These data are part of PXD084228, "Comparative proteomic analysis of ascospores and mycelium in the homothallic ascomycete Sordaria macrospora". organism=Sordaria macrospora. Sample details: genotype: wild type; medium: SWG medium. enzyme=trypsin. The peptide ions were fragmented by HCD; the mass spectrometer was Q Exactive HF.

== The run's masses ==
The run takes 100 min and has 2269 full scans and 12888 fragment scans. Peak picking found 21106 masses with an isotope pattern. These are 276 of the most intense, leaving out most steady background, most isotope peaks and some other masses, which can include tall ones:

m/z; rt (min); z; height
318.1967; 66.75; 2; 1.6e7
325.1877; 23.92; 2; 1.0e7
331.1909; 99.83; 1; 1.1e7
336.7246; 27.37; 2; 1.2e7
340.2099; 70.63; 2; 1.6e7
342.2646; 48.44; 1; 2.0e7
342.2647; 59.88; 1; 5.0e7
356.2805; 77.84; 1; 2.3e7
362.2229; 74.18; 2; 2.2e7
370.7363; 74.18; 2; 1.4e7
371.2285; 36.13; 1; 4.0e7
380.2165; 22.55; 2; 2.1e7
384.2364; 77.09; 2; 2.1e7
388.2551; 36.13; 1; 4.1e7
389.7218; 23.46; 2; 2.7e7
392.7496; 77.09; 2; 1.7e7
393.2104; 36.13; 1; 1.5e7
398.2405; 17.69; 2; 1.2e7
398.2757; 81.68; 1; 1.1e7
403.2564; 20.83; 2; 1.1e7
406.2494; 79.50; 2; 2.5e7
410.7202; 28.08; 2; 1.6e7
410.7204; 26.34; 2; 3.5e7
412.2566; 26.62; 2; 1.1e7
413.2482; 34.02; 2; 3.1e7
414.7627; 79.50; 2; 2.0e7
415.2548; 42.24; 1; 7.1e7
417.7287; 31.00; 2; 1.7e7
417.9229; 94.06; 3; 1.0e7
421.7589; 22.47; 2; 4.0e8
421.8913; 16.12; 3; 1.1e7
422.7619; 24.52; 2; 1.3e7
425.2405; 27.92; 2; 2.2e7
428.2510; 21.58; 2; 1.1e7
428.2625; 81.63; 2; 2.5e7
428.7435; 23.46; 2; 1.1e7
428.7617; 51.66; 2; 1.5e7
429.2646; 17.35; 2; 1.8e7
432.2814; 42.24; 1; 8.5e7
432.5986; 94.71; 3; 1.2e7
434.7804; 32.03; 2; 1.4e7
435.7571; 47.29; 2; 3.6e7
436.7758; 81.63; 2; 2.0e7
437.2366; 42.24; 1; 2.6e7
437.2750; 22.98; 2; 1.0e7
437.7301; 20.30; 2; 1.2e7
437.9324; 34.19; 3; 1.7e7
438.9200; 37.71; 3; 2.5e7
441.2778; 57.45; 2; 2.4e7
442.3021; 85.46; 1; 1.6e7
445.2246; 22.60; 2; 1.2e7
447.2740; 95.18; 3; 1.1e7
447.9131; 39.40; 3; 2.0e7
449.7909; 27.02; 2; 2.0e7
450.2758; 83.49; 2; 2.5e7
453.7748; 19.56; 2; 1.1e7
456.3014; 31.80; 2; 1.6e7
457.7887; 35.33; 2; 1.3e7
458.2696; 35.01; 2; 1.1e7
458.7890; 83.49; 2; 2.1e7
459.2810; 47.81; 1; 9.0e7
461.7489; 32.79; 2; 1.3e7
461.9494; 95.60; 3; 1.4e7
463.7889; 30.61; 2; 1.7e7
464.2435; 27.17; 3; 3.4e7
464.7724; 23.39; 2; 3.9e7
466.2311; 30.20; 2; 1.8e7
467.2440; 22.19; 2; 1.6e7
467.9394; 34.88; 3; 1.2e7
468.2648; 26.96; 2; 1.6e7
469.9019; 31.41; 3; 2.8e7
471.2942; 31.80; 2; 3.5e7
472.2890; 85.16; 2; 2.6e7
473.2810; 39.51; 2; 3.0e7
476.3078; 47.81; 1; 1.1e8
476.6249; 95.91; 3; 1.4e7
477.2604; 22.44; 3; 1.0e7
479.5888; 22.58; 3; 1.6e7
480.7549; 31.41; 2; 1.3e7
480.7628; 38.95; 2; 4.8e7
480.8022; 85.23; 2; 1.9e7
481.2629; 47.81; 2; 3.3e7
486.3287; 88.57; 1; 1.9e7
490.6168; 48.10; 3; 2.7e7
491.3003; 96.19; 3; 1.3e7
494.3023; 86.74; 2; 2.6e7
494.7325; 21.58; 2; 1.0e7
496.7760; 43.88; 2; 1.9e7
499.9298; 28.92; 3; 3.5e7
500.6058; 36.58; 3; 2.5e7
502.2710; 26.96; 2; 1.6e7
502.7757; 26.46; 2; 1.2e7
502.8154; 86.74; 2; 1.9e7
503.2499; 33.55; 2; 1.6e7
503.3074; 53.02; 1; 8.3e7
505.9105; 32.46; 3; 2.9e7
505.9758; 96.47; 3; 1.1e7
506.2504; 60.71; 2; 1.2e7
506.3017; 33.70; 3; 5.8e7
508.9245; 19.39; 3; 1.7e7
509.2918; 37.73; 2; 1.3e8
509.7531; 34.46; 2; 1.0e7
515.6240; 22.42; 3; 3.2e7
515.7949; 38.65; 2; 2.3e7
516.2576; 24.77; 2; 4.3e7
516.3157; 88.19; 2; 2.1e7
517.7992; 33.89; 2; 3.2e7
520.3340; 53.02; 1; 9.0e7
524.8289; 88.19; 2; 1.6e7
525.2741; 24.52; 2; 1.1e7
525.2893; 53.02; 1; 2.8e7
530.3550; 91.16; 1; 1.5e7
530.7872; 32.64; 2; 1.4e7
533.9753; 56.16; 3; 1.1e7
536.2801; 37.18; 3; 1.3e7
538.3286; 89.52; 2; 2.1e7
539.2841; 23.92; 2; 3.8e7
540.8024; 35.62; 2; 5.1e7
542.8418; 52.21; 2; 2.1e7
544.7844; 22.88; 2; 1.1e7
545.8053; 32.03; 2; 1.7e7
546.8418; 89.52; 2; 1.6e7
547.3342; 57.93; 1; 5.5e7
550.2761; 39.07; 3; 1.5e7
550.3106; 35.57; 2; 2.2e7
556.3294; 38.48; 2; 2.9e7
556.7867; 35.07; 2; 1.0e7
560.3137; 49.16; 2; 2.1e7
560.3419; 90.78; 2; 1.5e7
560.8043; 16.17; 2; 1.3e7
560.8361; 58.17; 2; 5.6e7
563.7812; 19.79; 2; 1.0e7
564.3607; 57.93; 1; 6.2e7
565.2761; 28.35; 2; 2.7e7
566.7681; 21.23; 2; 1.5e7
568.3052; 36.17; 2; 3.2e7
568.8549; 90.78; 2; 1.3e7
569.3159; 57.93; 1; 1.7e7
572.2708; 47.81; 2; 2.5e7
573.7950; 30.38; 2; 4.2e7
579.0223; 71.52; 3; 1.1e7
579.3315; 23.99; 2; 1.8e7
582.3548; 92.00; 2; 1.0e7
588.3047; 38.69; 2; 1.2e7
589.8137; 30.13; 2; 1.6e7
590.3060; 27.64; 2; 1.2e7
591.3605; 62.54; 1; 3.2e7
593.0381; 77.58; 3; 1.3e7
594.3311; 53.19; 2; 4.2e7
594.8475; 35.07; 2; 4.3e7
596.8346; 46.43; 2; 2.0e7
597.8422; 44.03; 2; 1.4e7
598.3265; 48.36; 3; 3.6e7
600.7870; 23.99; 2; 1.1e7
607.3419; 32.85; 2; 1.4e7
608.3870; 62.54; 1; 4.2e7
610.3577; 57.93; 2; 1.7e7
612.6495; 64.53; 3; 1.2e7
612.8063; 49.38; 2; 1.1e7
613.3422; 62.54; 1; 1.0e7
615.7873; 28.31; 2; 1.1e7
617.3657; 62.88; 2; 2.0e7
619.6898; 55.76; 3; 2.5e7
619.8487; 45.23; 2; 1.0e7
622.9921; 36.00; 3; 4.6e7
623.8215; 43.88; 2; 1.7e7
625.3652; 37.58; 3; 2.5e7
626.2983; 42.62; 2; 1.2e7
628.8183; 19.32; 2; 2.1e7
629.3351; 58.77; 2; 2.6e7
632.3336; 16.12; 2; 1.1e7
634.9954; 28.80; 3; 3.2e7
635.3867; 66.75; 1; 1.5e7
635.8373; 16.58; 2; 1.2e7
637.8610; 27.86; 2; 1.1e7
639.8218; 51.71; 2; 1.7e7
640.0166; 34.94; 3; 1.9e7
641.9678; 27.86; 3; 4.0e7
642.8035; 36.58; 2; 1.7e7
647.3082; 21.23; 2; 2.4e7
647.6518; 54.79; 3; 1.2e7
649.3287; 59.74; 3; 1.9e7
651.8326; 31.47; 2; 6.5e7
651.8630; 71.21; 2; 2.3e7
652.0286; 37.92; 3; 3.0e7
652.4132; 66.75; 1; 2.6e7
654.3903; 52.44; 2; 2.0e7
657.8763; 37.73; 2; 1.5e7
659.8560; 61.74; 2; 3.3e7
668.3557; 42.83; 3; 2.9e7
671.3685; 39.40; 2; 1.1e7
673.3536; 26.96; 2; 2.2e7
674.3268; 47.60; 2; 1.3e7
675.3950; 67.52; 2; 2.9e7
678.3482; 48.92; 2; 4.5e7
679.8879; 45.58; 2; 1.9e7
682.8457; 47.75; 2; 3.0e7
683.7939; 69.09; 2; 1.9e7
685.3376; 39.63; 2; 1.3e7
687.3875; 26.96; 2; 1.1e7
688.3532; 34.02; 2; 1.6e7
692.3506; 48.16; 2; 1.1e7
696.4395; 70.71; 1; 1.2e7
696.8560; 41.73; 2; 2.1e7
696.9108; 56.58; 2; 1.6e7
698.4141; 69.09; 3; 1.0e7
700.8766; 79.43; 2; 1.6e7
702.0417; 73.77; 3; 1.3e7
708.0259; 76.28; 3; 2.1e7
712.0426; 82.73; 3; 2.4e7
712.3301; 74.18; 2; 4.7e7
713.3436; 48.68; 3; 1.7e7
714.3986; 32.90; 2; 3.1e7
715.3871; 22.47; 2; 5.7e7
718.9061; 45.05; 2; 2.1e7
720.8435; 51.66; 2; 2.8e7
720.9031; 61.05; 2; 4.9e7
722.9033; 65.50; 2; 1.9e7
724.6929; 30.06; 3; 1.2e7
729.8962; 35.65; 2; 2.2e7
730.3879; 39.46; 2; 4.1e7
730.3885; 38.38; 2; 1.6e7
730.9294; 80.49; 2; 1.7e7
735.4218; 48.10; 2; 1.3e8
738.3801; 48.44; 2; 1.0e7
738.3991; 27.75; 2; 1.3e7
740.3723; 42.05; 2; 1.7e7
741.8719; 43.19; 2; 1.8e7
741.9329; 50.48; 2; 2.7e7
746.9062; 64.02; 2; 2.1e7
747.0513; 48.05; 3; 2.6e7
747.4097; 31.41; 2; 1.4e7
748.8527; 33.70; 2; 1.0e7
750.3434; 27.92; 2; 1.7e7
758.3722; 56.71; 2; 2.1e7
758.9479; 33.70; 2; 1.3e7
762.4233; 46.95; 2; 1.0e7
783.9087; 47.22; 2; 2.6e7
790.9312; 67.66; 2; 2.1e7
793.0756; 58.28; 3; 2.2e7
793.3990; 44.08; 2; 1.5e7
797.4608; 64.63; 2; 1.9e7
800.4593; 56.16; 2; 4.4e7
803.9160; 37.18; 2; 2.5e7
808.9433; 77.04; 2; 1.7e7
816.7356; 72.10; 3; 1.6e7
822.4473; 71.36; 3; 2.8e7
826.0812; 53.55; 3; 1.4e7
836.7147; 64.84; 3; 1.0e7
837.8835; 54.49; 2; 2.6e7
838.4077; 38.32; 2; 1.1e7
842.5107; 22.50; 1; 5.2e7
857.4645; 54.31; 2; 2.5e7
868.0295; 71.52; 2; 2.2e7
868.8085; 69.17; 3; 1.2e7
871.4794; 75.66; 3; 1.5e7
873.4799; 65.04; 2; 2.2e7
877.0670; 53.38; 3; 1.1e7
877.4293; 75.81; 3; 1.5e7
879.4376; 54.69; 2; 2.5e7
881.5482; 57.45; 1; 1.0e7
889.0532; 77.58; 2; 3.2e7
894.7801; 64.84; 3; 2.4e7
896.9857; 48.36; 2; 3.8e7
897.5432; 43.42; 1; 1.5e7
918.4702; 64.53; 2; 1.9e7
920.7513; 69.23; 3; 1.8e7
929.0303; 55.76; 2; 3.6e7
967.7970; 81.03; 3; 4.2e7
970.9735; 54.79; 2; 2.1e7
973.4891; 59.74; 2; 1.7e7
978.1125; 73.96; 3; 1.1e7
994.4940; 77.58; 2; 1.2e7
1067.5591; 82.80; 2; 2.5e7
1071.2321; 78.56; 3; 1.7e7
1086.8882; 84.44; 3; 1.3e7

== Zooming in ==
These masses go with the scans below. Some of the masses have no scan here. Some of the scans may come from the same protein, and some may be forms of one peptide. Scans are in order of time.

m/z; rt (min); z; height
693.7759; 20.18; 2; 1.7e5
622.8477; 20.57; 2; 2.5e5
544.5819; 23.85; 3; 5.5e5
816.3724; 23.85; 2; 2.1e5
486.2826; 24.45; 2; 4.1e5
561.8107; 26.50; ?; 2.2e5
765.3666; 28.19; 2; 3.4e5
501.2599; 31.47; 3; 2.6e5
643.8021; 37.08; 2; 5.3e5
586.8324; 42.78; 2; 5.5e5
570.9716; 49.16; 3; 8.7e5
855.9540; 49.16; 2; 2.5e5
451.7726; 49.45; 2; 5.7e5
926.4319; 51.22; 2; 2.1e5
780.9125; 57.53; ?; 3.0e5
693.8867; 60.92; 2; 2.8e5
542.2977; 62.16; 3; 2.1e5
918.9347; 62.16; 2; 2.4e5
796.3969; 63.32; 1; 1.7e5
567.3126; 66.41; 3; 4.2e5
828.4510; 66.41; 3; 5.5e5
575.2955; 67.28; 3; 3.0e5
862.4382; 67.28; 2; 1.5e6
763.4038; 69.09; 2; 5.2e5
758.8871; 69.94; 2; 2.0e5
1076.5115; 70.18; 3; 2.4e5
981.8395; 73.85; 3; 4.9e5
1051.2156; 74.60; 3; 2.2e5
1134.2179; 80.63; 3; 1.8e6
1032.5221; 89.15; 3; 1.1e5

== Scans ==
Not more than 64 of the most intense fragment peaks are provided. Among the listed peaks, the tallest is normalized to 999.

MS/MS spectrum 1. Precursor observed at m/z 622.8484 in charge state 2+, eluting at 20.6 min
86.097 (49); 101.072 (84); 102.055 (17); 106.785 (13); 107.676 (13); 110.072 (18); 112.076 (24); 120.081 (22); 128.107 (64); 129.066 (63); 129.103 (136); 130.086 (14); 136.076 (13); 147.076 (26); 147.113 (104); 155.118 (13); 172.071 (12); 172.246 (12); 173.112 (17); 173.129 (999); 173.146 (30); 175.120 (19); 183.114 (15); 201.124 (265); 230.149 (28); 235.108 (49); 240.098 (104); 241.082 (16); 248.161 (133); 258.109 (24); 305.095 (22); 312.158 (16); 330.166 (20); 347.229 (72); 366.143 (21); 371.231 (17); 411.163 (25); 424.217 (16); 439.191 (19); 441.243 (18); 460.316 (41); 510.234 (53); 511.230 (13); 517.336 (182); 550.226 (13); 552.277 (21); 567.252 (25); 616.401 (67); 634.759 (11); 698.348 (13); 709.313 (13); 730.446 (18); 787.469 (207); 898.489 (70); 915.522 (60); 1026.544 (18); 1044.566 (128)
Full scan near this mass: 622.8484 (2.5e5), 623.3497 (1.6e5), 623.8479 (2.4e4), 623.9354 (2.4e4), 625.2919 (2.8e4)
Fragment matches: {"147.113": "y1", "248.161": "y2", "347.229": "y3", "460.316": "y4", "517.336": "y5", "616.401": "y6", "730.446": "y7", "787.469": "y8", "915.522": "y9", "1044.566": "y10", "201.124": "b2", "330.166": "b3", "129.103": "y1-H2O", "130.086": "y1-NH3", "230.149": "y2-H2O", "898.489": "y9-NH3", "1026.544": "y10-H2O", "183.114": "b2-H2O", "312.158": "b3-H2O", "173.129": "a2", "172.071": "internal-GN", "240.098": "internal-EQ-H2O", "258.109": "internal-EQ", "371.231": "internal-GLVT", "86.097": "immonium L/I", "101.072": "immonium Q", "102.055": "immonium E"}
Proposed sequence: TVEQGNVGLVTK
Confidence: near certain
Source protein: Band 7 domain-containing protein (SMACR_08263, A0A8S8ZQP6)

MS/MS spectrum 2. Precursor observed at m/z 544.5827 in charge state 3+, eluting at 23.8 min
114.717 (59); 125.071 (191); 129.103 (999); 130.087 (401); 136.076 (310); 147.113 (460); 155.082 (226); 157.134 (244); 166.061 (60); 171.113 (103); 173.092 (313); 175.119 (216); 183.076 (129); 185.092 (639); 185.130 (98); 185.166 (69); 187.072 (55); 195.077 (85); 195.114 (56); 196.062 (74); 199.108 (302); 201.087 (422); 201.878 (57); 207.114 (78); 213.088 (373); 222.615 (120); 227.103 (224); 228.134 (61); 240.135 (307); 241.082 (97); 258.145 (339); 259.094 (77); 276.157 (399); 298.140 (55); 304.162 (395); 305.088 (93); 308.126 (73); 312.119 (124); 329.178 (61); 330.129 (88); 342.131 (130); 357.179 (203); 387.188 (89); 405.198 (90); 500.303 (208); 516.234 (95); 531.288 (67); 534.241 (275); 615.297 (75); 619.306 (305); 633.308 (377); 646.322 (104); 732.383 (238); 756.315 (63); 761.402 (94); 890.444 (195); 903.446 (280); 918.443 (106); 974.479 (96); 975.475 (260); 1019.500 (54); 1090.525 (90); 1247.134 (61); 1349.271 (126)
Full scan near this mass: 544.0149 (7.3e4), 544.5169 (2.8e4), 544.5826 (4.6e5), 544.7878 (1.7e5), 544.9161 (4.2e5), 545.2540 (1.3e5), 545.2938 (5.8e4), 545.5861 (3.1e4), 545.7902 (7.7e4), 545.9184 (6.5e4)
Fragment matches: {"147.113": "y1", "276.157": "y2", "405.198": "y3", "534.241": "y4", "633.308": "y5", "761.402": "y6", "890.444": "y7", "1019.500": "y8", "1090.525": "y9", "213.088": "b2", "342.131": "b3", "129.103": "y1-H2O", "130.087": "y1-NH3", "258.145": "y2-H2O", "387.188": "y3-H2O", "516.234": "y4-H2O", "615.297": "y5-H2O", "195.077": "b2-H2O", "185.092": "a2", "298.140": "internal-PEA", "312.119": "internal-EAE-H2O", "330.129": "internal-EAE"}
Proposed sequence: DPEAEAEEKVEEEK
Confidence: near certain
Source protein: Small ribosomal subunit protein uS2 (RPS0, A0A8S8ZKC6)

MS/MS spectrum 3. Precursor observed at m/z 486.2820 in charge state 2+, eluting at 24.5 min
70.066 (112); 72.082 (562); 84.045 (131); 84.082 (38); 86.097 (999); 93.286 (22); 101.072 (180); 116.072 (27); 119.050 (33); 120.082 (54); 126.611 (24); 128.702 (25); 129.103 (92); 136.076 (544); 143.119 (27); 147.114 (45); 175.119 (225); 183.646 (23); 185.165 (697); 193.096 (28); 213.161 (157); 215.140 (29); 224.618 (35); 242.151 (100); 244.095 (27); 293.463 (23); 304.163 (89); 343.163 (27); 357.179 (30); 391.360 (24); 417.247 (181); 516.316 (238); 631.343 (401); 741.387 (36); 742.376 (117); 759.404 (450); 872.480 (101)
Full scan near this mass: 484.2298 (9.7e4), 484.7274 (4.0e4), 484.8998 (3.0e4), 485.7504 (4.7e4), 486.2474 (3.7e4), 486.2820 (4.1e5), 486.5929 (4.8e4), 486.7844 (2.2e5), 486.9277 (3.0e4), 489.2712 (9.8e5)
Fragment matches: {"175.119": "y1", "304.163": "y2", "417.247": "y3", "516.316": "y4", "631.343": "y5", "759.404": "y6", "872.480": "y7", "213.161": "b2", "741.387": "y6-H2O", "742.376": "y6-NH3", "185.165": "a2", "242.151": "internal-LQ", "244.095": "internal-QD", "343.163": "internal-QDV", "357.179": "internal-LQD", "72.082": "immonium V", "84.045": "immonium E-H2O", "86.097": "immonium L/I", "101.072": "immonium Q"}
Proposed sequence: VLQDVIER
Confidence: near certain
Source protein: Band 7 domain-containing protein (SMACR_08263, A0A8S8ZQP6)

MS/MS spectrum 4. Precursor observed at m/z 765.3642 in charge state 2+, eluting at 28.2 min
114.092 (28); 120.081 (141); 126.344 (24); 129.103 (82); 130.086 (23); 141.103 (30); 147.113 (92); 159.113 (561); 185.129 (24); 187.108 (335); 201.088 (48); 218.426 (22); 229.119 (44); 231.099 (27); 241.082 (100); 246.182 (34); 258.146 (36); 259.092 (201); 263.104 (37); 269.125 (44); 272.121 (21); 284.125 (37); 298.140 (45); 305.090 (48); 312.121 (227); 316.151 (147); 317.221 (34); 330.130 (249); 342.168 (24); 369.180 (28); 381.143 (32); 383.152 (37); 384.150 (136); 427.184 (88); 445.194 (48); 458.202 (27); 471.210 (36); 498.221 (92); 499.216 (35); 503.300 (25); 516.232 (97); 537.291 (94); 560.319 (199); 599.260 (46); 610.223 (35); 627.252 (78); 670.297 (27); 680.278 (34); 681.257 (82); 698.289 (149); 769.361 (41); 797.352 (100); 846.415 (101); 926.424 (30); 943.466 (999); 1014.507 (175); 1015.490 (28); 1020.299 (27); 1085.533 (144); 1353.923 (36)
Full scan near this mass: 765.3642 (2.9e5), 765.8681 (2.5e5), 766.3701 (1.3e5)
Fragment matches: {"147.113": "y1", "246.182": "y2", "317.221": "y3", "503.300": "y4", "560.319": "y5", "846.415": "y8", "943.466": "y9", "1014.507": "y10", "1085.533": "y11", "187.108": "b2", "316.151": "b3", "445.194": "b4", "516.232": "b5", "129.103": "y1-H2O", "130.086": "y1-NH3", "926.424": "y9-NH3", "298.140": "b3-H2O", "427.184": "b4-H2O", "498.221": "b5-H2O", "159.113": "a2", "201.088": "internal-EA", "229.119": "internal-VE", "231.099": "internal-EE-CO", "241.082": "internal-EE-H2O", "259.092": "internal-EE", "269.125": "internal-PGN", "312.121": "internal-EEA-H2O", "330.130": "internal-EEA", "369.180": "internal-EAAP", "384.150": "internal-PGND", "627.252": "internal-PGNDGW"}
Proposed sequence: SVEEAAPGNDGWAVK
Confidence: near certain
Source protein: Survival protein SurE-like phosphatase/nucleotidase domain-containing protein (SMACR_03377, A0A8S8ZWI1)

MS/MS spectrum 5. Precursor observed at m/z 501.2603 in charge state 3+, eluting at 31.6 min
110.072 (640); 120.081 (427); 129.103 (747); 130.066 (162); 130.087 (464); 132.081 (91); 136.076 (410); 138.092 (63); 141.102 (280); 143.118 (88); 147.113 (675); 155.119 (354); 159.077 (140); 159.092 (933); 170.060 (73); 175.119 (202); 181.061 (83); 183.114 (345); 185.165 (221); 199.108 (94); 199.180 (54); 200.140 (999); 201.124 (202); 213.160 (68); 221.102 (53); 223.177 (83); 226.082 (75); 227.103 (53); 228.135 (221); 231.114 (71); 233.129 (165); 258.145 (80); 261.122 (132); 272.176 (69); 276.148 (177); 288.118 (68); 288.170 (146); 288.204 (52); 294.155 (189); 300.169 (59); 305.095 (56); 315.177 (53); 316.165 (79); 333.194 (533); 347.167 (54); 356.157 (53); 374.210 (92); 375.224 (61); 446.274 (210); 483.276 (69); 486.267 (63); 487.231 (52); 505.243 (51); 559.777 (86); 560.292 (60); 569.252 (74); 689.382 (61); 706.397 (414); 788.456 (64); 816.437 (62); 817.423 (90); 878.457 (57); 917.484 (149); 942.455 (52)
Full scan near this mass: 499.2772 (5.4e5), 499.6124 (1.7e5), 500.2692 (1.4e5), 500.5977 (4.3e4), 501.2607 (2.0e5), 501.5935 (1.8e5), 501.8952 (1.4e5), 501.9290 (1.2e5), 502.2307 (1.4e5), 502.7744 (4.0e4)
Fragment matches: {"147.113": "y1", "333.194": "y2", "446.274": "y3", "706.397": "y5", "559.777": "y8^2", "228.135": "b2", "129.103": "y1-H2O", "130.087": "y1-NH3", "316.165": "y2-NH3", "817.423": "y6-NH3", "917.484": "y7-CH4SO", "200.140": "a2", "233.129": "internal-PY-CO", "261.122": "internal-PY", "272.176": "internal-LW-CO", "294.155": "internal-GVH", "300.169": "internal-LW", "374.210": "internal-PYL", "560.292": "internal-PYLW", "110.072": "immonium H", "136.076": "immonium Y", "159.092": "immonium W"}
Proposed sequence: NLGVHM[+15.9949]QPYLWK
Confidence: near certain
Source protein: Small ribosomal subunit protein uS2 (RPS0, A0A8S8ZKC6)

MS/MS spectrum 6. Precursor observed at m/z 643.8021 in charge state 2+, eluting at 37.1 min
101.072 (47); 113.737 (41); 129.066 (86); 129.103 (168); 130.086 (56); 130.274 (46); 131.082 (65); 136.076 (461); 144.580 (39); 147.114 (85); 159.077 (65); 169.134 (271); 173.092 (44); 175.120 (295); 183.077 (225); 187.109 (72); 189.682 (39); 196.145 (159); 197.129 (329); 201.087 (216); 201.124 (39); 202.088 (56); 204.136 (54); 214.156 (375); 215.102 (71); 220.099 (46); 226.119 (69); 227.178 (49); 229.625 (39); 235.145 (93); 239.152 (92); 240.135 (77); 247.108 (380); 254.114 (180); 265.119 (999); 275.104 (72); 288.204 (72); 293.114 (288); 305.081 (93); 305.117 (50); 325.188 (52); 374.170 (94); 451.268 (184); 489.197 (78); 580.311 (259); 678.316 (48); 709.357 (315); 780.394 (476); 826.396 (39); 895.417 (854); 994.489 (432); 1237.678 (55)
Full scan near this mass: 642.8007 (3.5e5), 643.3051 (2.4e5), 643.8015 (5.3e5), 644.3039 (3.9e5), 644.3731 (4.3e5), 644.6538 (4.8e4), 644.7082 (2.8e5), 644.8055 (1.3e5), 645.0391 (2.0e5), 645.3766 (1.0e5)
Fragment matches: {"175.120": "y1", "288.204": "y2", "451.268": "y3", "580.311": "y4", "709.357": "y5", "780.394": "y6", "895.417": "y7", "994.489": "y8", "293.114": "b2", "275.104": "b2-H2O", "374.170": "b3-H2O", "489.197": "b4-H2O", "265.119": "a2", "173.092": "internal-AE-CO", "183.077": "internal-AE-H2O", "187.109": "internal-VD-CO", "201.087": "internal-AE", "215.102": "internal-VD", "136.076": "immonium Y"}
Proposed sequence: EYVDAEEYIR
Confidence: near certain
Source protein: NmrA-like domain-containing protein (SMACR_07672, A0A8S9A211)

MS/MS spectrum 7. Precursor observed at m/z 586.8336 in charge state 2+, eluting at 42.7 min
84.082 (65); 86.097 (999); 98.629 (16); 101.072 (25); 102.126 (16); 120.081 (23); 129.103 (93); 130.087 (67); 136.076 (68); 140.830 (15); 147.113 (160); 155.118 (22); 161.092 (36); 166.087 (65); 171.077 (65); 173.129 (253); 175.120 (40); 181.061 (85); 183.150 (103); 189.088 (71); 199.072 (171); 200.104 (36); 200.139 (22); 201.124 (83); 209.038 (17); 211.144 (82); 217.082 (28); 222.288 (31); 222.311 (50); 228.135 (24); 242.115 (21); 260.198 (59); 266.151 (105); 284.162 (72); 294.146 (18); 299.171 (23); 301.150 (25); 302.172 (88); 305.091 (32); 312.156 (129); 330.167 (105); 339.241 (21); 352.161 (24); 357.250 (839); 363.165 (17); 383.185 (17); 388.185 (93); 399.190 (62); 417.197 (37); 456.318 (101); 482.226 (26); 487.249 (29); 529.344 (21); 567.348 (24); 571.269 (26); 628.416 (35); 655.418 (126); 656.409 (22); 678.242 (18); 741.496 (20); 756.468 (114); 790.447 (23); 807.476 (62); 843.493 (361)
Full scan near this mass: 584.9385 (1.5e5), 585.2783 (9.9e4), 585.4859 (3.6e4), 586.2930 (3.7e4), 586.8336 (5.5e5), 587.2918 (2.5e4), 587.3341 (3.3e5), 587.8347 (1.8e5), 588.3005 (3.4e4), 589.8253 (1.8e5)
Fragment matches: {"147.113": "y1", "260.198": "y2", "357.250": "y3", "456.318": "y4", "655.418": "y6", "756.468": "y7", "843.493": "y8", "217.082": "b2", "330.167": "b3", "417.197": "b4", "129.103": "y1-H2O", "130.087": "y1-NH3", "339.241": "y3-H2O", "567.348": "y5-NH3", "199.072": "b2-H2O", "312.156": "b3-H2O", "399.190": "b4-H2O", "571.269": "b6-H2O", "189.088": "a2", "302.172": "a3", "173.129": "internal-SI-CO", "183.150": "internal-PL-CO", "200.104": "internal-AQ", "200.139": "internal-QV-CO", "201.124": "internal-SI", "211.144": "internal-PL", "228.135": "internal-QV", "299.171": "internal-AQV", "301.150": "internal-TAQ", "388.185": "internal-STAQ", "84.082": "immonium K-NH3", "86.097": "immonium L/I", "101.072": "immonium Q"}
Proposed sequence: [+42.0106]-SSISTAQVPLK
Confidence: near certain
Source protein: Band 7 domain-containing protein (SMACR_08263, A0A8S8ZQP6)

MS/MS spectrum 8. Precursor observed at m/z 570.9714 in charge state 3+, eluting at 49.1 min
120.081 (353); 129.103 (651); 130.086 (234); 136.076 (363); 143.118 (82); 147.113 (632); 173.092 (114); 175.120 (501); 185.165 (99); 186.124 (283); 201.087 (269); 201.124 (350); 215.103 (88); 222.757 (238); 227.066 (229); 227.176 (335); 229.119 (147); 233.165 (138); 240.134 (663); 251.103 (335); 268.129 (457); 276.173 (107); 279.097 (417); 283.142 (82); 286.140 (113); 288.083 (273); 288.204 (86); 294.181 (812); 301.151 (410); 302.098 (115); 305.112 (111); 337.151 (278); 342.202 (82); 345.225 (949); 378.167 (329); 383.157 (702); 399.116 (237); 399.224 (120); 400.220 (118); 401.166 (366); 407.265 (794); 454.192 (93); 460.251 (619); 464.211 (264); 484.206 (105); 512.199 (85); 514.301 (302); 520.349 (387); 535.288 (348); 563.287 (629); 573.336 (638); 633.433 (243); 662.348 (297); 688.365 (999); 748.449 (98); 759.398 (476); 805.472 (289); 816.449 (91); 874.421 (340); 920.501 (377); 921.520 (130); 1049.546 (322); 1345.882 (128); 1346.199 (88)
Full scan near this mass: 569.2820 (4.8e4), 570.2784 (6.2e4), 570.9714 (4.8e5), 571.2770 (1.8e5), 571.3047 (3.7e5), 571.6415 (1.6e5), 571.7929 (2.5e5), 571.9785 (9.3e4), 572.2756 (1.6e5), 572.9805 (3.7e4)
Fragment matches: {"147.113": "y1", "294.181": "y2", "407.265": "y3", "520.349": "y4", "633.433": "y5", "748.449": "y6", "805.472": "y7", "920.501": "y8", "1049.546": "y9", "186.124": "b2", "301.151": "b3", "464.211": "b4", "563.287": "b5", "662.348": "b6", "129.103": "y1-H2O", "130.086": "y1-NH3", "276.173": "y2-H2O", "283.142": "b3-H2O", "535.288": "a5", "286.140": "internal-GDI", "288.083": "internal-DGD", "302.098": "internal-EDG", "342.202": "internal-DII", "378.167": "internal-DYV", "399.224": "internal-GDII", "401.166": "internal-VEDG", "120.081": "immonium F", "136.076": "immonium Y"}
Proposed sequence: GKDYVVEDGDIILFK
Confidence: near certain
Source protein: Obg-like ATPase 1 (SMACR_04940, A0A8S8ZFH1)

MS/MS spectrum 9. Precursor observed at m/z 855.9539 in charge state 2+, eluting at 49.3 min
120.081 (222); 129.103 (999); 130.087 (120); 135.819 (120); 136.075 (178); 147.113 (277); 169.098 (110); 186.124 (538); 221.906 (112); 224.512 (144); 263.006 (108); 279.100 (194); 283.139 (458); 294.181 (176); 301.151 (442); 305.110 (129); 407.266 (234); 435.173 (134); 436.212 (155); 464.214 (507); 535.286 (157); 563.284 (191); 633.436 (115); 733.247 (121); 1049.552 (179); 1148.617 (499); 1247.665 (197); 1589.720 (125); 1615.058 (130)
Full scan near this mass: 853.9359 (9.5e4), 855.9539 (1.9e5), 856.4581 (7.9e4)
Same neutral mass as scan 8, in a different charge state and at about the same time. Recurring here: scan 8's b3, b4, b5, y1, y2, y3, y5 and y9.
Fragment matches: {"147.113": "y1", "294.181": "y2", "407.266": "y3", "633.436": "y5", "1049.552": "y9", "1148.617": "y10", "186.124": "b2", "301.151": "b3", "464.214": "b4", "563.284": "b5", "129.103": "y1-H2O", "130.087": "y1-NH3", "169.098": "b2-NH3", "283.139": "b3-H2O", "535.286": "a5", "279.100": "internal-DY", "120.081": "immonium F", "136.075": "immonium Y"}
Proposed sequence: GKDYVVEDGDIILFK
Confidence: near certain
Source protein: Obg-like ATPase 1 (SMACR_04940, A0A8S8ZFH1)

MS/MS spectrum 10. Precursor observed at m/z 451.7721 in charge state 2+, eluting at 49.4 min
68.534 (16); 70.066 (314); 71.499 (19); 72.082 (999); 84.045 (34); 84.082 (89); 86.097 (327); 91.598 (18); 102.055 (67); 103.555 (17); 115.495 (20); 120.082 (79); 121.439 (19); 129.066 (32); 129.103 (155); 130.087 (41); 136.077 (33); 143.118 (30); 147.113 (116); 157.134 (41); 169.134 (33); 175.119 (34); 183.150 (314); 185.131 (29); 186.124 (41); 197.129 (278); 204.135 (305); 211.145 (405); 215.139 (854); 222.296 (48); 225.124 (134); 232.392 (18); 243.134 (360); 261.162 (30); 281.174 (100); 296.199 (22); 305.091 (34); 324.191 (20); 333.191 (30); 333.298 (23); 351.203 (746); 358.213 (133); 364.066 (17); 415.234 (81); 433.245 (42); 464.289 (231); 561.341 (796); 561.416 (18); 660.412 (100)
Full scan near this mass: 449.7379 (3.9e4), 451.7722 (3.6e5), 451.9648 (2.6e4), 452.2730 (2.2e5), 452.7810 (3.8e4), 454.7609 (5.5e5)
Fragment matches: {"147.113": "y1", "204.135": "y2", "351.203": "y3", "464.289": "y4", "561.341": "y5", "281.174": "y5^2", "660.412": "y6", "243.134": "b2", "129.103": "y1-H2O", "130.087": "y1-NH3", "186.124": "y2-H2O", "333.191": "y3-H2O", "225.124": "b2-H2O", "324.191": "b3-H2O", "102.055": "a1", "215.139": "a2", "169.134": "internal-VP-CO", "183.150": "internal-PL-CO", "197.129": "internal-VP", "211.145": "internal-PL", "261.162": "internal-LF", "358.213": "internal-PLF", "415.234": "internal-PLFG", "70.066": "immonium P", "72.082": "immonium V", "84.045": "immonium E-H2O", "84.082": "immonium K-NH3", "86.097": "immonium L/I", "120.082": "immonium F"}
Proposed sequence: ELVPLFGK
Confidence: near certain
Source protein: NmrA-like domain-containing protein (SMACR_07672, A0A8S9A211)

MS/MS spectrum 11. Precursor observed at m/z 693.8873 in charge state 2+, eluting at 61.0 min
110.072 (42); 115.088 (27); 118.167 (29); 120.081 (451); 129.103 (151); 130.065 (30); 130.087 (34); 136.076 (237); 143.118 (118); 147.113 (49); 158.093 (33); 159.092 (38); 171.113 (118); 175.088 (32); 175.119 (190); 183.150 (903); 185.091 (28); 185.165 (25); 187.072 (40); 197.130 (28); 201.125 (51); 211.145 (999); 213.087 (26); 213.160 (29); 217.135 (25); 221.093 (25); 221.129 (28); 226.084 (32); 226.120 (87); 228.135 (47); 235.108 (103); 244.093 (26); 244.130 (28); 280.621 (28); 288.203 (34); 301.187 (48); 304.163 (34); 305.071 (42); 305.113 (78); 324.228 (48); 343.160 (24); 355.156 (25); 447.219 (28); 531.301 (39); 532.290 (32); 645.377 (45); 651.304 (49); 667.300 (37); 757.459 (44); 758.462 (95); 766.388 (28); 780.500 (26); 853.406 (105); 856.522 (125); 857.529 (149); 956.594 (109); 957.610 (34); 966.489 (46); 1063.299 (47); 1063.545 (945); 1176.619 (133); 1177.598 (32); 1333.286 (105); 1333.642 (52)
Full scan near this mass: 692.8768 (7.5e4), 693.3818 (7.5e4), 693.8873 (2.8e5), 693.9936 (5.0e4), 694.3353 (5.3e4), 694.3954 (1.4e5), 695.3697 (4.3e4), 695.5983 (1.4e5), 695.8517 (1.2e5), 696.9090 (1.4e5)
Fragment matches: {"175.119": "y1", "304.163": "y2", "667.300": "y5", "853.406": "y7", "966.489": "y8", "1063.545": "y9", "1176.619": "y10", "211.145": "b2", "324.228": "b3", "158.093": "y1-NH3", "183.150": "a2", "201.125": "internal-LS", "235.108": "internal-SF", "120.081": "immonium F"}
Proposed sequence: PIIPLSVSFEER
Confidence: near certain
Source protein: Obg-like ATPase 1 (SMACR_04940, A0A8S8ZFH1)

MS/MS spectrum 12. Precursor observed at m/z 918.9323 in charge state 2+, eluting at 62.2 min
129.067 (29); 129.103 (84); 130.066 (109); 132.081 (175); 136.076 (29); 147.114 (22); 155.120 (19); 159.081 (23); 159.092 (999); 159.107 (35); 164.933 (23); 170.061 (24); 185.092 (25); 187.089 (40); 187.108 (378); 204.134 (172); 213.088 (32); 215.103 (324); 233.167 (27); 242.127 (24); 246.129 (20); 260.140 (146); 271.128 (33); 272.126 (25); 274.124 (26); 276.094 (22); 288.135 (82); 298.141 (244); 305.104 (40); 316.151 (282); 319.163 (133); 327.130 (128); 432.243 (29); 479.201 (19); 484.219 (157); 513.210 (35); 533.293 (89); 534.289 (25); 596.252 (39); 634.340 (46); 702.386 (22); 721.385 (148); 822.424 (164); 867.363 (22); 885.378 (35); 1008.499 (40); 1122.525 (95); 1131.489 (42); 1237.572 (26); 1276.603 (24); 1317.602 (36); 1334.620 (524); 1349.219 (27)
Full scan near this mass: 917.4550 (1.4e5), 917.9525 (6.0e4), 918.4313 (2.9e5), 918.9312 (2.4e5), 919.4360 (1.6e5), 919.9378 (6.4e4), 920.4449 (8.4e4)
Fragment matches: {"147.114": "y1", "204.134": "y2", "319.163": "y3", "432.243": "y4", "533.293": "y5", "634.340": "y6", "822.424": "y8", "1008.499": "y9", "1237.572": "y11", "1334.620": "y12", "215.103": "b2", "316.151": "b3", "129.103": "y1-H2O", "1317.602": "y12-NH3", "298.141": "b3-H2O", "484.219": "b4-H2O", "187.108": "a2", "185.092": "internal-PD-CO", "213.088": "internal-PD", "260.140": "internal-TW-CO", "288.135": "internal-TW", "327.130": "internal-PDN", "513.210": "internal-WPDN", "159.092": "immonium W"}
Proposed sequence: DVTWPDNWTSTTIDGK selected as M+1
Confidence: near certain
Source protein: Methionine aminopeptidase (SMACR_05865, A0A8S8ZI59)

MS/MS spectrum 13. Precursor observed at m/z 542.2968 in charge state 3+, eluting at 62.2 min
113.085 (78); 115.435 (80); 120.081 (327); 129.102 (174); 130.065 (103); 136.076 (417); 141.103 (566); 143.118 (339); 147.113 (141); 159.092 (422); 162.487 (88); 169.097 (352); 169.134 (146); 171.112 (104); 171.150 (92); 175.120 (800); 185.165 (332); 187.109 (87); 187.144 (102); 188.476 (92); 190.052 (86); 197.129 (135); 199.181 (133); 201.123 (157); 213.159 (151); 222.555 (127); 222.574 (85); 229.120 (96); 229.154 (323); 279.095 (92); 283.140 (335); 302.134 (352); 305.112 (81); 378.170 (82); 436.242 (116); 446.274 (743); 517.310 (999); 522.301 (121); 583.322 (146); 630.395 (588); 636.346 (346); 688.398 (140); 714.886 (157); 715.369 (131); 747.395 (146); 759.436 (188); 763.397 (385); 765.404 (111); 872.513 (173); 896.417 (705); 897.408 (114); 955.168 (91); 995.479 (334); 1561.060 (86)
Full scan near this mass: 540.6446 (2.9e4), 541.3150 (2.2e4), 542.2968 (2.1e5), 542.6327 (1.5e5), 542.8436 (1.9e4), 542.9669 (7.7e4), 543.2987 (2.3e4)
Fragment matches: {"175.120": "y1", "446.274": "y4", "517.310": "y5", "630.395": "y6", "714.886": "y13^2", "763.397": "y14^2", "197.129": "b2", "995.479": "b9", "169.134": "a2", "283.140": "internal-PAN", "136.076": "immonium Y"}
Proposed sequence: VPANLTVYDIAGLTR, carrying a sodium ion in place of a proton (+21.982 Da) at an undetermined site
Confidence: toss-up
Source protein: Obg-like ATPase 1 (SMACR_04940, A0A8S8ZFH1), if the peptide is right

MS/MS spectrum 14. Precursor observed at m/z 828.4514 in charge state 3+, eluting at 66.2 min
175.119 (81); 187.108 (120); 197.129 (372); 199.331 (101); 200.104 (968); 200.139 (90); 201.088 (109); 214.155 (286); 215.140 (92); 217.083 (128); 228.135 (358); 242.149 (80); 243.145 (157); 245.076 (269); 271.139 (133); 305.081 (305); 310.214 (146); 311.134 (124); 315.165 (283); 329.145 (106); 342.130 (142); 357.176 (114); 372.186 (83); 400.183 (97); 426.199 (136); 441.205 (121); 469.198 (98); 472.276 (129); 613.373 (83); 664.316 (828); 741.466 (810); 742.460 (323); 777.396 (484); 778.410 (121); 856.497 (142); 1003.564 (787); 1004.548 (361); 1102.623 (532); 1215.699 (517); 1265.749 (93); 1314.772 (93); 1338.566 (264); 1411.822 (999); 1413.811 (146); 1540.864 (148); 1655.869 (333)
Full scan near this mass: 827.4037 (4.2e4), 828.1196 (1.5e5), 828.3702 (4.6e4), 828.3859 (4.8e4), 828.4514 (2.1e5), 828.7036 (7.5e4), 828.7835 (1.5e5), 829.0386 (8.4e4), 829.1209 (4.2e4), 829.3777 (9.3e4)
Fragment matches: no ion series assigned
Proposed sequence: no peptide assigned

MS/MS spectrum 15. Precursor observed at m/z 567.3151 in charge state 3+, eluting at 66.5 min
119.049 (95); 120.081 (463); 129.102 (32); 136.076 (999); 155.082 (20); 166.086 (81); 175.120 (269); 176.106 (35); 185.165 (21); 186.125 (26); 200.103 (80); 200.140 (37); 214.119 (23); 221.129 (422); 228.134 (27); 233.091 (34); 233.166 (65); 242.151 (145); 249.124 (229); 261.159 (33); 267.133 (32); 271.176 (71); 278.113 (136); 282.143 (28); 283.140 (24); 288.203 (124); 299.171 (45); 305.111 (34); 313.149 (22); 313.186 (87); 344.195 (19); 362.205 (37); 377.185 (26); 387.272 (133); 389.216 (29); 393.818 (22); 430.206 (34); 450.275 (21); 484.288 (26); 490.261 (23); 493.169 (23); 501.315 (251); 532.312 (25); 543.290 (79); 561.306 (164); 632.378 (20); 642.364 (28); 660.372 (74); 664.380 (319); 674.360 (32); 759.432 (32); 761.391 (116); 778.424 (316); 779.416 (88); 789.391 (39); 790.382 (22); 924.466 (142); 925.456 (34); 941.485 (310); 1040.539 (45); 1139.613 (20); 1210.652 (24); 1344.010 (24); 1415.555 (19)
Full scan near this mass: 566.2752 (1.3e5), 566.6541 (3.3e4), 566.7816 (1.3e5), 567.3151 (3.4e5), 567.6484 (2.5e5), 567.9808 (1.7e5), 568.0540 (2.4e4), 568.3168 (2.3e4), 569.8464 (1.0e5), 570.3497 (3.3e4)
Fragment matches: {"175.120": "y1", "288.203": "y2", "387.272": "y3", "501.315": "y4", "664.380": "y5", "778.424": "y6", "941.485": "y7", "1040.539": "y8", "1139.613": "y9", "1210.652": "y10", "249.124": "b2", "362.205": "b3", "490.261": "b4", "561.306": "b5", "660.372": "b6", "759.432": "b7", "271.176": "y2-NH3", "484.288": "y4-NH3", "761.391": "y6-NH3", "924.466": "y7-NH3", "344.195": "b3-H2O", "543.290": "b5-H2O", "642.364": "b6-H2O", "221.129": "a2", "632.378": "a6", "186.125": "internal-NV-CO", "200.103": "internal-QA", "214.119": "internal-NV", "233.166": "internal-FI-CO", "242.151": "internal-IQ", "261.159": "internal-FI", "278.113": "internal-YN", "299.171": "internal-QAV", "313.186": "internal-IQA", "377.185": "internal-VYN", "389.216": "internal-FIQ", "120.081": "immonium F", "136.076": "immonium Y"}
Proposed sequence: TFIQAVVYNYNVLR
Confidence: near certain
Source protein: Obg-like ATPase 1 (SMACR_04940, A0A8S8ZFH1)

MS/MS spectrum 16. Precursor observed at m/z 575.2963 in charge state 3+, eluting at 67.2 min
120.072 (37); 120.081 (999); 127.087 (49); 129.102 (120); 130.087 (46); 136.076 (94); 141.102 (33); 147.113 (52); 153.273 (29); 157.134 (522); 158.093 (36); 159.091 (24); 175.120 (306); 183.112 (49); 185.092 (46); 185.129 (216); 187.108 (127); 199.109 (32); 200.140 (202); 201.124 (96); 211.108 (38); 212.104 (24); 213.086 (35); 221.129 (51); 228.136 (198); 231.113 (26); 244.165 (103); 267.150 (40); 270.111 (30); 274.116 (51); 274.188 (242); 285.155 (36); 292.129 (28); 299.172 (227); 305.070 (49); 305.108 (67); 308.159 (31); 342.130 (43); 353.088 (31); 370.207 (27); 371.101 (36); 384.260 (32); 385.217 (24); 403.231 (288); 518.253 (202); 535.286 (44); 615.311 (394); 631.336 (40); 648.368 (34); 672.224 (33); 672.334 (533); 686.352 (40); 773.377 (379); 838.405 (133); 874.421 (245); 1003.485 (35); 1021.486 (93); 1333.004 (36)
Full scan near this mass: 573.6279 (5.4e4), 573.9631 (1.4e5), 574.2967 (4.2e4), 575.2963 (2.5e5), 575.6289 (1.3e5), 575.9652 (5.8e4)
Fragment matches: {"175.120": "y1", "274.188": "y2", "403.231": "y3", "518.253": "y4", "615.311": "y5", "308.159": "y5^2", "672.334": "y6", "773.377": "y7", "874.421": "y8", "1021.486": "y9", "185.129": "b2", "299.172": "b3", "158.093": "y1-NH3", "385.217": "y3-H2O", "1003.485": "y9-H2O", "686.352": "b7-NH3", "157.134": "a2", "185.092": "internal-PD-CO", "200.140": "internal-LN-CO", "213.086": "internal-PD", "228.136": "internal-LN", "270.111": "internal-GPD", "285.155": "internal-NLG", "292.129": "internal-GSF", "342.130": "internal-PDE", "120.081": "immonium F"}
Proposed sequence: ALNLGSFFTTGPDEVR
Confidence: near certain
Source protein: Obg-like ATPase 1 (SMACR_04940, A0A8S8ZFH1)

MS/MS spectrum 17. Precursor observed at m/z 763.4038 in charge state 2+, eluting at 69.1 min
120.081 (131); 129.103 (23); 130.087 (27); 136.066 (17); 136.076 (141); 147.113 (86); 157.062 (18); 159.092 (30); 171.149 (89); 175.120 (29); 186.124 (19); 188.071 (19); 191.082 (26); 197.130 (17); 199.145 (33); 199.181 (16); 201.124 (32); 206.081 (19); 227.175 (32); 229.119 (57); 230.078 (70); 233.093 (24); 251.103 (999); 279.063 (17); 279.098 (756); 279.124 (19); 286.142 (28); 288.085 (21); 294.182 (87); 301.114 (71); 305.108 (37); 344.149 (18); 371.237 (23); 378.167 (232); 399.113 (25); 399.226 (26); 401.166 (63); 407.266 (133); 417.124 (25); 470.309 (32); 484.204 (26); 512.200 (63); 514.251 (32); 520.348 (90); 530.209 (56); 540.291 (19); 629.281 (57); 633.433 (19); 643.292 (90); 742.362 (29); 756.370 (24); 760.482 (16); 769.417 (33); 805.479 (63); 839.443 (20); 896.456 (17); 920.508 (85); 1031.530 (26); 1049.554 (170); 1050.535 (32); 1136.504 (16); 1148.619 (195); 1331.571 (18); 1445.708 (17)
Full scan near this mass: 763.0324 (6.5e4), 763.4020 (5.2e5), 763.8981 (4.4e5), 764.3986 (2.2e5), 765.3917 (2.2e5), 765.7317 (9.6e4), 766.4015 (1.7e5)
Relative to scan 8, this peptide measures about 185.10 Da lighter. Shared peaks include that scan's y1, y2, y3, y4, y5, y7, y8 and y9.
Fragment matches: {"147.113": "y1", "294.182": "y2", "407.266": "y3", "520.348": "y4", "633.433": "y5", "805.479": "y7", "920.508": "y8", "1049.554": "y9", "1148.619": "y10", "279.098": "b2", "378.167": "b3", "129.103": "y1-H2O", "130.087": "y1-NH3", "251.103": "a2", "171.149": "internal-VV-CO", "199.145": "internal-VV", "199.181": "internal-II-CO", "201.124": "internal-VE-CO", "227.175": "internal-II", "229.119": "internal-VE", "286.142": "internal-GDI", "288.085": "internal-DGD", "399.226": "internal-GDII", "401.166": "internal-VEDG", "417.124": "internal-EDGD", "120.081": "immonium F", "136.076": "immonium Y"}
Proposed sequence: DYVVEDGDIILFK
Confidence: very likely
Source protein: Obg-like ATPase 1 (SMACR_04940, A0A8S8ZFH1)

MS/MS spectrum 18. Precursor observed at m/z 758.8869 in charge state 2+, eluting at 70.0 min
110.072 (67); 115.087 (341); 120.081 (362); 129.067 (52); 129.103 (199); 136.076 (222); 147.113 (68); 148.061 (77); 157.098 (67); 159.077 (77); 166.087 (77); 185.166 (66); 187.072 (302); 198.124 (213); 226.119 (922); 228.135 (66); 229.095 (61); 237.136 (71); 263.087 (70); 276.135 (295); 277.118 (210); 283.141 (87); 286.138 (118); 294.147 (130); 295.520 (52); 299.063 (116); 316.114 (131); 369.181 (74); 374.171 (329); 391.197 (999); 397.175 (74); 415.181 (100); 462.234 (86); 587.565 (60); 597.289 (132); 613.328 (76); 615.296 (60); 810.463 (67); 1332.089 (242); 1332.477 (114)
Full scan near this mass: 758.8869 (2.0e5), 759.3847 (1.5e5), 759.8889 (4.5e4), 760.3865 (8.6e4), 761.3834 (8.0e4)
Fragment matches: {"166.087": "y1", "294.147": "y2", "391.197": "y3", "462.234": "y4", "157.098": "b2", "286.138": "b3", "415.181": "b4", "276.135": "y2-H2O", "277.118": "y2-NH3", "374.171": "y3-NH3", "397.175": "b4-H2O", "129.103": "a2", "283.141": "internal-NAP", "316.114": "internal-GEE", "120.081": "immonium F"}
Proposed sequence: VGEEVSILNNAPQF
Confidence: near certain
Source protein: Fe-S cluster assembly protein DRE2 (SMACR_05572, A0A8S8ZBV5)

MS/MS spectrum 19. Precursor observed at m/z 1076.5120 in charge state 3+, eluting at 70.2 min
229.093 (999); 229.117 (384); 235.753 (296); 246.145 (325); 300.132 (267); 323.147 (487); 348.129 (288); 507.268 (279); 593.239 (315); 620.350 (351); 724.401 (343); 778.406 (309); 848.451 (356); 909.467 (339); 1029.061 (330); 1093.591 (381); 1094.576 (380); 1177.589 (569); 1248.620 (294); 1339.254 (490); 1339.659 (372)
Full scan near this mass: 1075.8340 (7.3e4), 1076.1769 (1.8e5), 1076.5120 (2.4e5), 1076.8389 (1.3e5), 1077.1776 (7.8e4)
Fragment matches: {"246.145": "y2", "724.401": "y6", "1093.591": "y10", "229.093": "b2", "229.117": "y2-NH3", "778.406": "y7-NH3", "323.147": "internal-NAH"}
Proposed sequence: NNNTTTSFQNFGGSDSGFQQALNAHIVENI selected as M+2
Confidence: toss-up
Source protein: Band 7 domain-containing protein (SMACR_08263, A0A8S8ZQP6), if the peptide is right

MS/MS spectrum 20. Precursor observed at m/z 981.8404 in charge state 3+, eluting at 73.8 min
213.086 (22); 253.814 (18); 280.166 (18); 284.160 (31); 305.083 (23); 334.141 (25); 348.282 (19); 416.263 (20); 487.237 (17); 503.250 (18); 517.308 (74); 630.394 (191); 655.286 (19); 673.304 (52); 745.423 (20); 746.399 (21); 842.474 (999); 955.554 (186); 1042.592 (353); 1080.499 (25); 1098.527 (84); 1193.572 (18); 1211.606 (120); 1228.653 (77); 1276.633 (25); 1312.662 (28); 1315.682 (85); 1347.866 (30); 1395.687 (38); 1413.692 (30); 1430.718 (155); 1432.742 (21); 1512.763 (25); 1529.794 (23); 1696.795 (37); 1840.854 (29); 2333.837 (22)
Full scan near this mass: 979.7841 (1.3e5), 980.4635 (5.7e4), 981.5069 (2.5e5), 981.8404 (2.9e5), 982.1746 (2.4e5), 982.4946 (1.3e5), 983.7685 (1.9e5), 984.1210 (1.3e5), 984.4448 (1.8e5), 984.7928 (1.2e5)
Fragment matches: {"416.263": "y4", "517.308": "y5", "630.394": "y6", "745.423": "y7", "842.474": "y8", "955.554": "y9", "1042.592": "y10", "1228.653": "y11", "1315.682": "y12", "1430.718": "y13", "1529.794": "y14", "673.304": "b6", "1098.527": "b10", "1211.606": "b11", "1312.662": "b12", "1413.692": "b13", "1512.763": "b14", "334.141": "b3-H2O", "655.286": "b6-H2O", "1080.499": "b10-H2O", "1193.572": "b11-H2O", "1395.687": "b13-H2O", "1696.795": "b16-H2O", "213.086": "internal-PD"}
Proposed sequence: STYPSHPNLTITTVDSWSLPDLTGALR selected as M+1
Confidence: near certain
Source protein: NmrA-like domain-containing protein (SMACR_07672, A0A8S9A211)

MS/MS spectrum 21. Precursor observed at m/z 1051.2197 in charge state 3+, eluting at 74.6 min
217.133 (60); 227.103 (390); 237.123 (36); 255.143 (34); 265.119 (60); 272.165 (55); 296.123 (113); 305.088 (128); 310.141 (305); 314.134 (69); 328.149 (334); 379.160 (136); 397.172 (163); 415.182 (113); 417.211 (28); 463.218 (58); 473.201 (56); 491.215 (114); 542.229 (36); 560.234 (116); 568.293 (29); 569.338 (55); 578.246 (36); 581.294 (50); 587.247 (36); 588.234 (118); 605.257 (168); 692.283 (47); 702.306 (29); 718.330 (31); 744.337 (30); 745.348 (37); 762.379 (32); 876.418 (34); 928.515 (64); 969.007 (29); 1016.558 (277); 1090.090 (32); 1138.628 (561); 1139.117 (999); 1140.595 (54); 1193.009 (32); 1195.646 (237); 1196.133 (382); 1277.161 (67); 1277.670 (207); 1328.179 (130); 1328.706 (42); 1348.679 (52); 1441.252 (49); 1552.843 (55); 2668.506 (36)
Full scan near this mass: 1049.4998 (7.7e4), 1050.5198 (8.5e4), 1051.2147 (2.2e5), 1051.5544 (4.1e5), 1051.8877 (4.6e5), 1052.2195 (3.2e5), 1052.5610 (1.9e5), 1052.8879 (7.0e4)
Fragment matches: {"569.338": "y5", "928.515": "y8", "1016.558": "y18^2", "1090.090": "y19^2", "1138.628": "y20^2", "1195.646": "y21^2", "1277.161": "y22^2", "272.165": "b3", "762.379": "b7", "876.418": "b8", "255.143": "y2-NH3", "581.294": "b6-H2O", "296.123": "internal-SPE-H2O", "314.134": "internal-SPE", "415.182": "internal-SPET", "491.215": "internal-PETY", "605.257": "internal-PETYN"}
Proposed sequence: LASPETYNPFPTFAYTGPLRPVYPLSPR
Confidence: very likely
Source protein: Methionine aminopeptidase (SMACR_05865, A0A8S8ZI59)

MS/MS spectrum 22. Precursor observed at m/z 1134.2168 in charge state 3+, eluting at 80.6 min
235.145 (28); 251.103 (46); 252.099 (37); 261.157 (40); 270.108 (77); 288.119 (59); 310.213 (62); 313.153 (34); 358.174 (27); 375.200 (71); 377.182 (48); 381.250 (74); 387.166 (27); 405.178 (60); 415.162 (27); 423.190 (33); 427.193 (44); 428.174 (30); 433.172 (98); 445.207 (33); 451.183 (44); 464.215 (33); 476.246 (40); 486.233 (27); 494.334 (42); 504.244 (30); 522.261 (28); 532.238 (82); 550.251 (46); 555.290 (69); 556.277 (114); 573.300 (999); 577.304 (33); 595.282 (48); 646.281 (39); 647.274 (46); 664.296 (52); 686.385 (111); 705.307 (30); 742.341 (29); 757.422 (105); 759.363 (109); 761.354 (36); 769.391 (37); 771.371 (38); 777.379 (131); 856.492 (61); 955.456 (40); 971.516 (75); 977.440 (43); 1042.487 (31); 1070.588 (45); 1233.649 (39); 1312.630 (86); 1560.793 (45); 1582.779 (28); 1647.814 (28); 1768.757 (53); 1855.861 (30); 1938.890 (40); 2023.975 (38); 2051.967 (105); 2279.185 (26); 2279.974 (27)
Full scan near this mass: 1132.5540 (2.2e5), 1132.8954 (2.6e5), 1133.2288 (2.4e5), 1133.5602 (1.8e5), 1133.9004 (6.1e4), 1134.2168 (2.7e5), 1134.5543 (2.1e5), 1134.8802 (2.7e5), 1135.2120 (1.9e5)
Fragment matches: {"261.157": "y2", "375.200": "y3", "476.246": "y4", "573.300": "y5", "686.385": "y6", "757.422": "y7", "856.492": "y8", "971.516": "y9", "1070.588": "y10", "1233.649": "y11", "1560.793": "y14", "1647.814": "y15", "1855.861": "y17", "1312.630": "y24^2", "288.119": "b3", "451.183": "b4", "550.251": "b5", "664.296": "b6", "777.379": "b7", "358.174": "y3-NH3", "555.290": "y5-H2O", "556.277": "y5-NH3", "977.440": "y18-NH3^2", "270.108": "b3-H2O", "433.172": "b4-H2O", "532.238": "b5-H2O", "646.281": "b6-H2O", "647.274": "b6-NH3", "759.363": "b7-H2O", "423.190": "a4", "522.261": "a5", "251.103": "internal-SY", "310.213": "internal-IPV", "313.153": "internal-PTN", "377.182": "internal-YVN", "381.250": "internal-PVIA", "427.193": "internal-PTNN", "464.215": "internal-SYVN", "494.334": "internal-PVIAL", "705.307": "internal-PTEYVD"}
Proposed sequence: EASYVNIPVIALC[+57.0215]DADSPTEYVDVAIPTNNK with a sodium ion in place of a proton (+21.982 Da) (unlocalised)
Confidence: very likely
Source protein: Small ribosomal subunit protein uS2 (RPS0, A0A8S8ZKC6)

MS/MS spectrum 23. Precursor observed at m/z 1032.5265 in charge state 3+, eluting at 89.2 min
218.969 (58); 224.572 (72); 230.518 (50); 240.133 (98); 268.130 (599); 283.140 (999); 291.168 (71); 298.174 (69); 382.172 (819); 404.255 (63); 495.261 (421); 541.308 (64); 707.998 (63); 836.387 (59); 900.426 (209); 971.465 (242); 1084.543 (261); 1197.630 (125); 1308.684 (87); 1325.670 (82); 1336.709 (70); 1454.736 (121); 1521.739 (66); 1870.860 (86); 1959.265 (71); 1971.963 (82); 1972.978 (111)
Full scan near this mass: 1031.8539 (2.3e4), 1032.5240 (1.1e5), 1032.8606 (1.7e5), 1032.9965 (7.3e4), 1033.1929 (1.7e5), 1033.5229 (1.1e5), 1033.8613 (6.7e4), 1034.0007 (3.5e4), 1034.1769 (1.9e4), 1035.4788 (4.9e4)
Fragment matches: {"291.168": "y3", "404.255": "y4", "541.308": "y5", "900.426": "y8", "971.465": "y9", "1084.543": "y10", "1197.630": "y11", "1454.736": "y13", "1971.963": "y18", "268.130": "b3", "382.172": "b4", "495.261": "b5", "1308.684": "y12-NH3", "240.133": "a3", "283.140": "internal-PAN", "298.174": "internal-LPS", "1972.978": "y18 13C"}
Proposed sequence: [+27.9949]-APANLPSIFNATSTDIEQLLAAQC[+57.0215]HIGSK
Confidence: toss-up
Source protein: Small ribosomal subunit protein uS2 (RPS0, A0A8S8ZKC6), if the peptide is right

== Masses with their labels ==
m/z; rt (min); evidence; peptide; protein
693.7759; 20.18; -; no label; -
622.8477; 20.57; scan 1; TVEQGNVGLVTK; Band 7 domain-containing protein (A0A8S8ZQP6)
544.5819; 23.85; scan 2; DPEAEAEEKVEEEK; RPS0
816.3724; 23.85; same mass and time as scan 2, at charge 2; DPEAEAEEKVEEEK; RPS0
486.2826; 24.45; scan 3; VLQDVIER; Band 7 domain-containing protein (A0A8S8ZQP6)
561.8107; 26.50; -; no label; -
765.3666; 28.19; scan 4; SVEEAAPGNDGWAVK; Survival protein SurE-like phosphatase/nucleotidase domain-containing protein (A0A8S8ZWI1)
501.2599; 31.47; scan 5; NLGVHM[+15.9949]QPYLWK; RPS0
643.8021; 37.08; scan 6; EYVDAEEYIR; NmrA-like domain-containing protein (A0A8S9A211)
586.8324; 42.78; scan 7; [+42.0106]-SSISTAQVPLK; Band 7 domain-containing protein (A0A8S8ZQP6)
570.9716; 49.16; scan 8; GKDYVVEDGDIILFK; Obg-like ATPase 1 (A0A8S8ZFH1)
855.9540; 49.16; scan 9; GKDYVVEDGDIILFK; Obg-like ATPase 1 (A0A8S8ZFH1)
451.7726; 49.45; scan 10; ELVPLFGK; NmrA-like domain-containing protein (A0A8S9A211)
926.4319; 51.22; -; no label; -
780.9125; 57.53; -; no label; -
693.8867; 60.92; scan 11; PIIPLSVSFEER; Obg-like ATPase 1 (A0A8S8ZFH1)
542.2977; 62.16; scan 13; VPANLTVYDIAGLTR with a sodium ion in place of a proton (+21.982 Da) (unlocalised) (only a guess); Obg-like ATPase 1 (A0A8S8ZFH1), if the peptide is right
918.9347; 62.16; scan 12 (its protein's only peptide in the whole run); DVTWPDNWTSTTIDGK selected as M+1; Methionine aminopeptidase (A0A8S8ZI59) (rests on one peptide)
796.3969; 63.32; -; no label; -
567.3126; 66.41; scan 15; TFIQAVVYNYNVLR; Obg-like ATPase 1 (A0A8S8ZFH1)
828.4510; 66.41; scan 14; no label; -
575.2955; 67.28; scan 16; ALNLGSFFTTGPDEVR; Obg-like ATPase 1 (A0A8S8ZFH1)
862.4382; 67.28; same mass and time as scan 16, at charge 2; ALNLGSFFTTGPDEVR; Obg-like ATPase 1 (A0A8S8ZFH1)
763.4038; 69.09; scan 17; DYVVEDGDIILFK; Obg-like ATPase 1 (A0A8S8ZFH1)
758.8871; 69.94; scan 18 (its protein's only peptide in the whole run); VGEEVSILNNAPQF; Fe-S cluster assembly protein DRE2 (A0A8S8ZBV5) (rests on one peptide)
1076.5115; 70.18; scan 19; NNNTTTSFQNFGGSDSGFQQALNAHIVENI selected as M+2 (only a guess); Band 7 domain-containing protein (A0A8S8ZQP6), if the peptide is right
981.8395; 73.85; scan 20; STYPSHPNLTITTVDSWSLPDLTGALR selected as M+1; NmrA-like domain-containing protein (A0A8S9A211)
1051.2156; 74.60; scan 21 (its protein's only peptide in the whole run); LASPETYNPFPTFAYTGPLRPVYPLSPR; Methionine aminopeptidase (A0A8S8ZI59) (rests on one peptide)
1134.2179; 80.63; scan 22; EASYVNIPVIALC[+57.0215]DADSPTEYVDVAIPTNNK with a sodium ion in place of a proton (+21.982 Da); the site is not settled; RPS0
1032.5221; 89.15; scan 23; [+27.9949]-APANLPSIFNATSTDIEQLLAAQC[+57.0215]HIGSK (only a guess); RPS0, if the peptide is right

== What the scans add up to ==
- Scans 1, 3 and 7: 3 peptides of Band 7 domain-containing protein (SMACR_08263, A0A8S8ZQP6). These scans cover residues 2-12, 99-110 and 200-207 of its 372 residues. Scan 19 may belong here too.
- Scans 2, 5 and 22: 3 peptides of Small ribosomal subunit protein uS2 (RPS0, A0A8S8ZKC6). These scans cover residues 31-42, 138-168 and 209-222 of its 290 residues. Scan 23 may belong here too.
- Scans 6, 10 and 20: 3 peptides of NmrA-like domain-containing protein (SMACR_07672, A0A8S9A211). These scans cover residues 44-70, 120-127 and 246-255 of its 329 residues.
- Scans 8, 9, 11, 15, 16 and 17: 5 peptides of Obg-like ATPase 1 (SMACR_04940, A0A8S8ZFH1). These scans cover residues 467-478, 511-526, 550-563 and 582-596 of its 602 residues. Scan 13 may belong here too.
- Scans 12 and 21: 2 peptides of Methionine aminopeptidase (SMACR_05865, A0A8S8ZI59). These scans cover residues 57-84 and 324-339 of its 378 residues.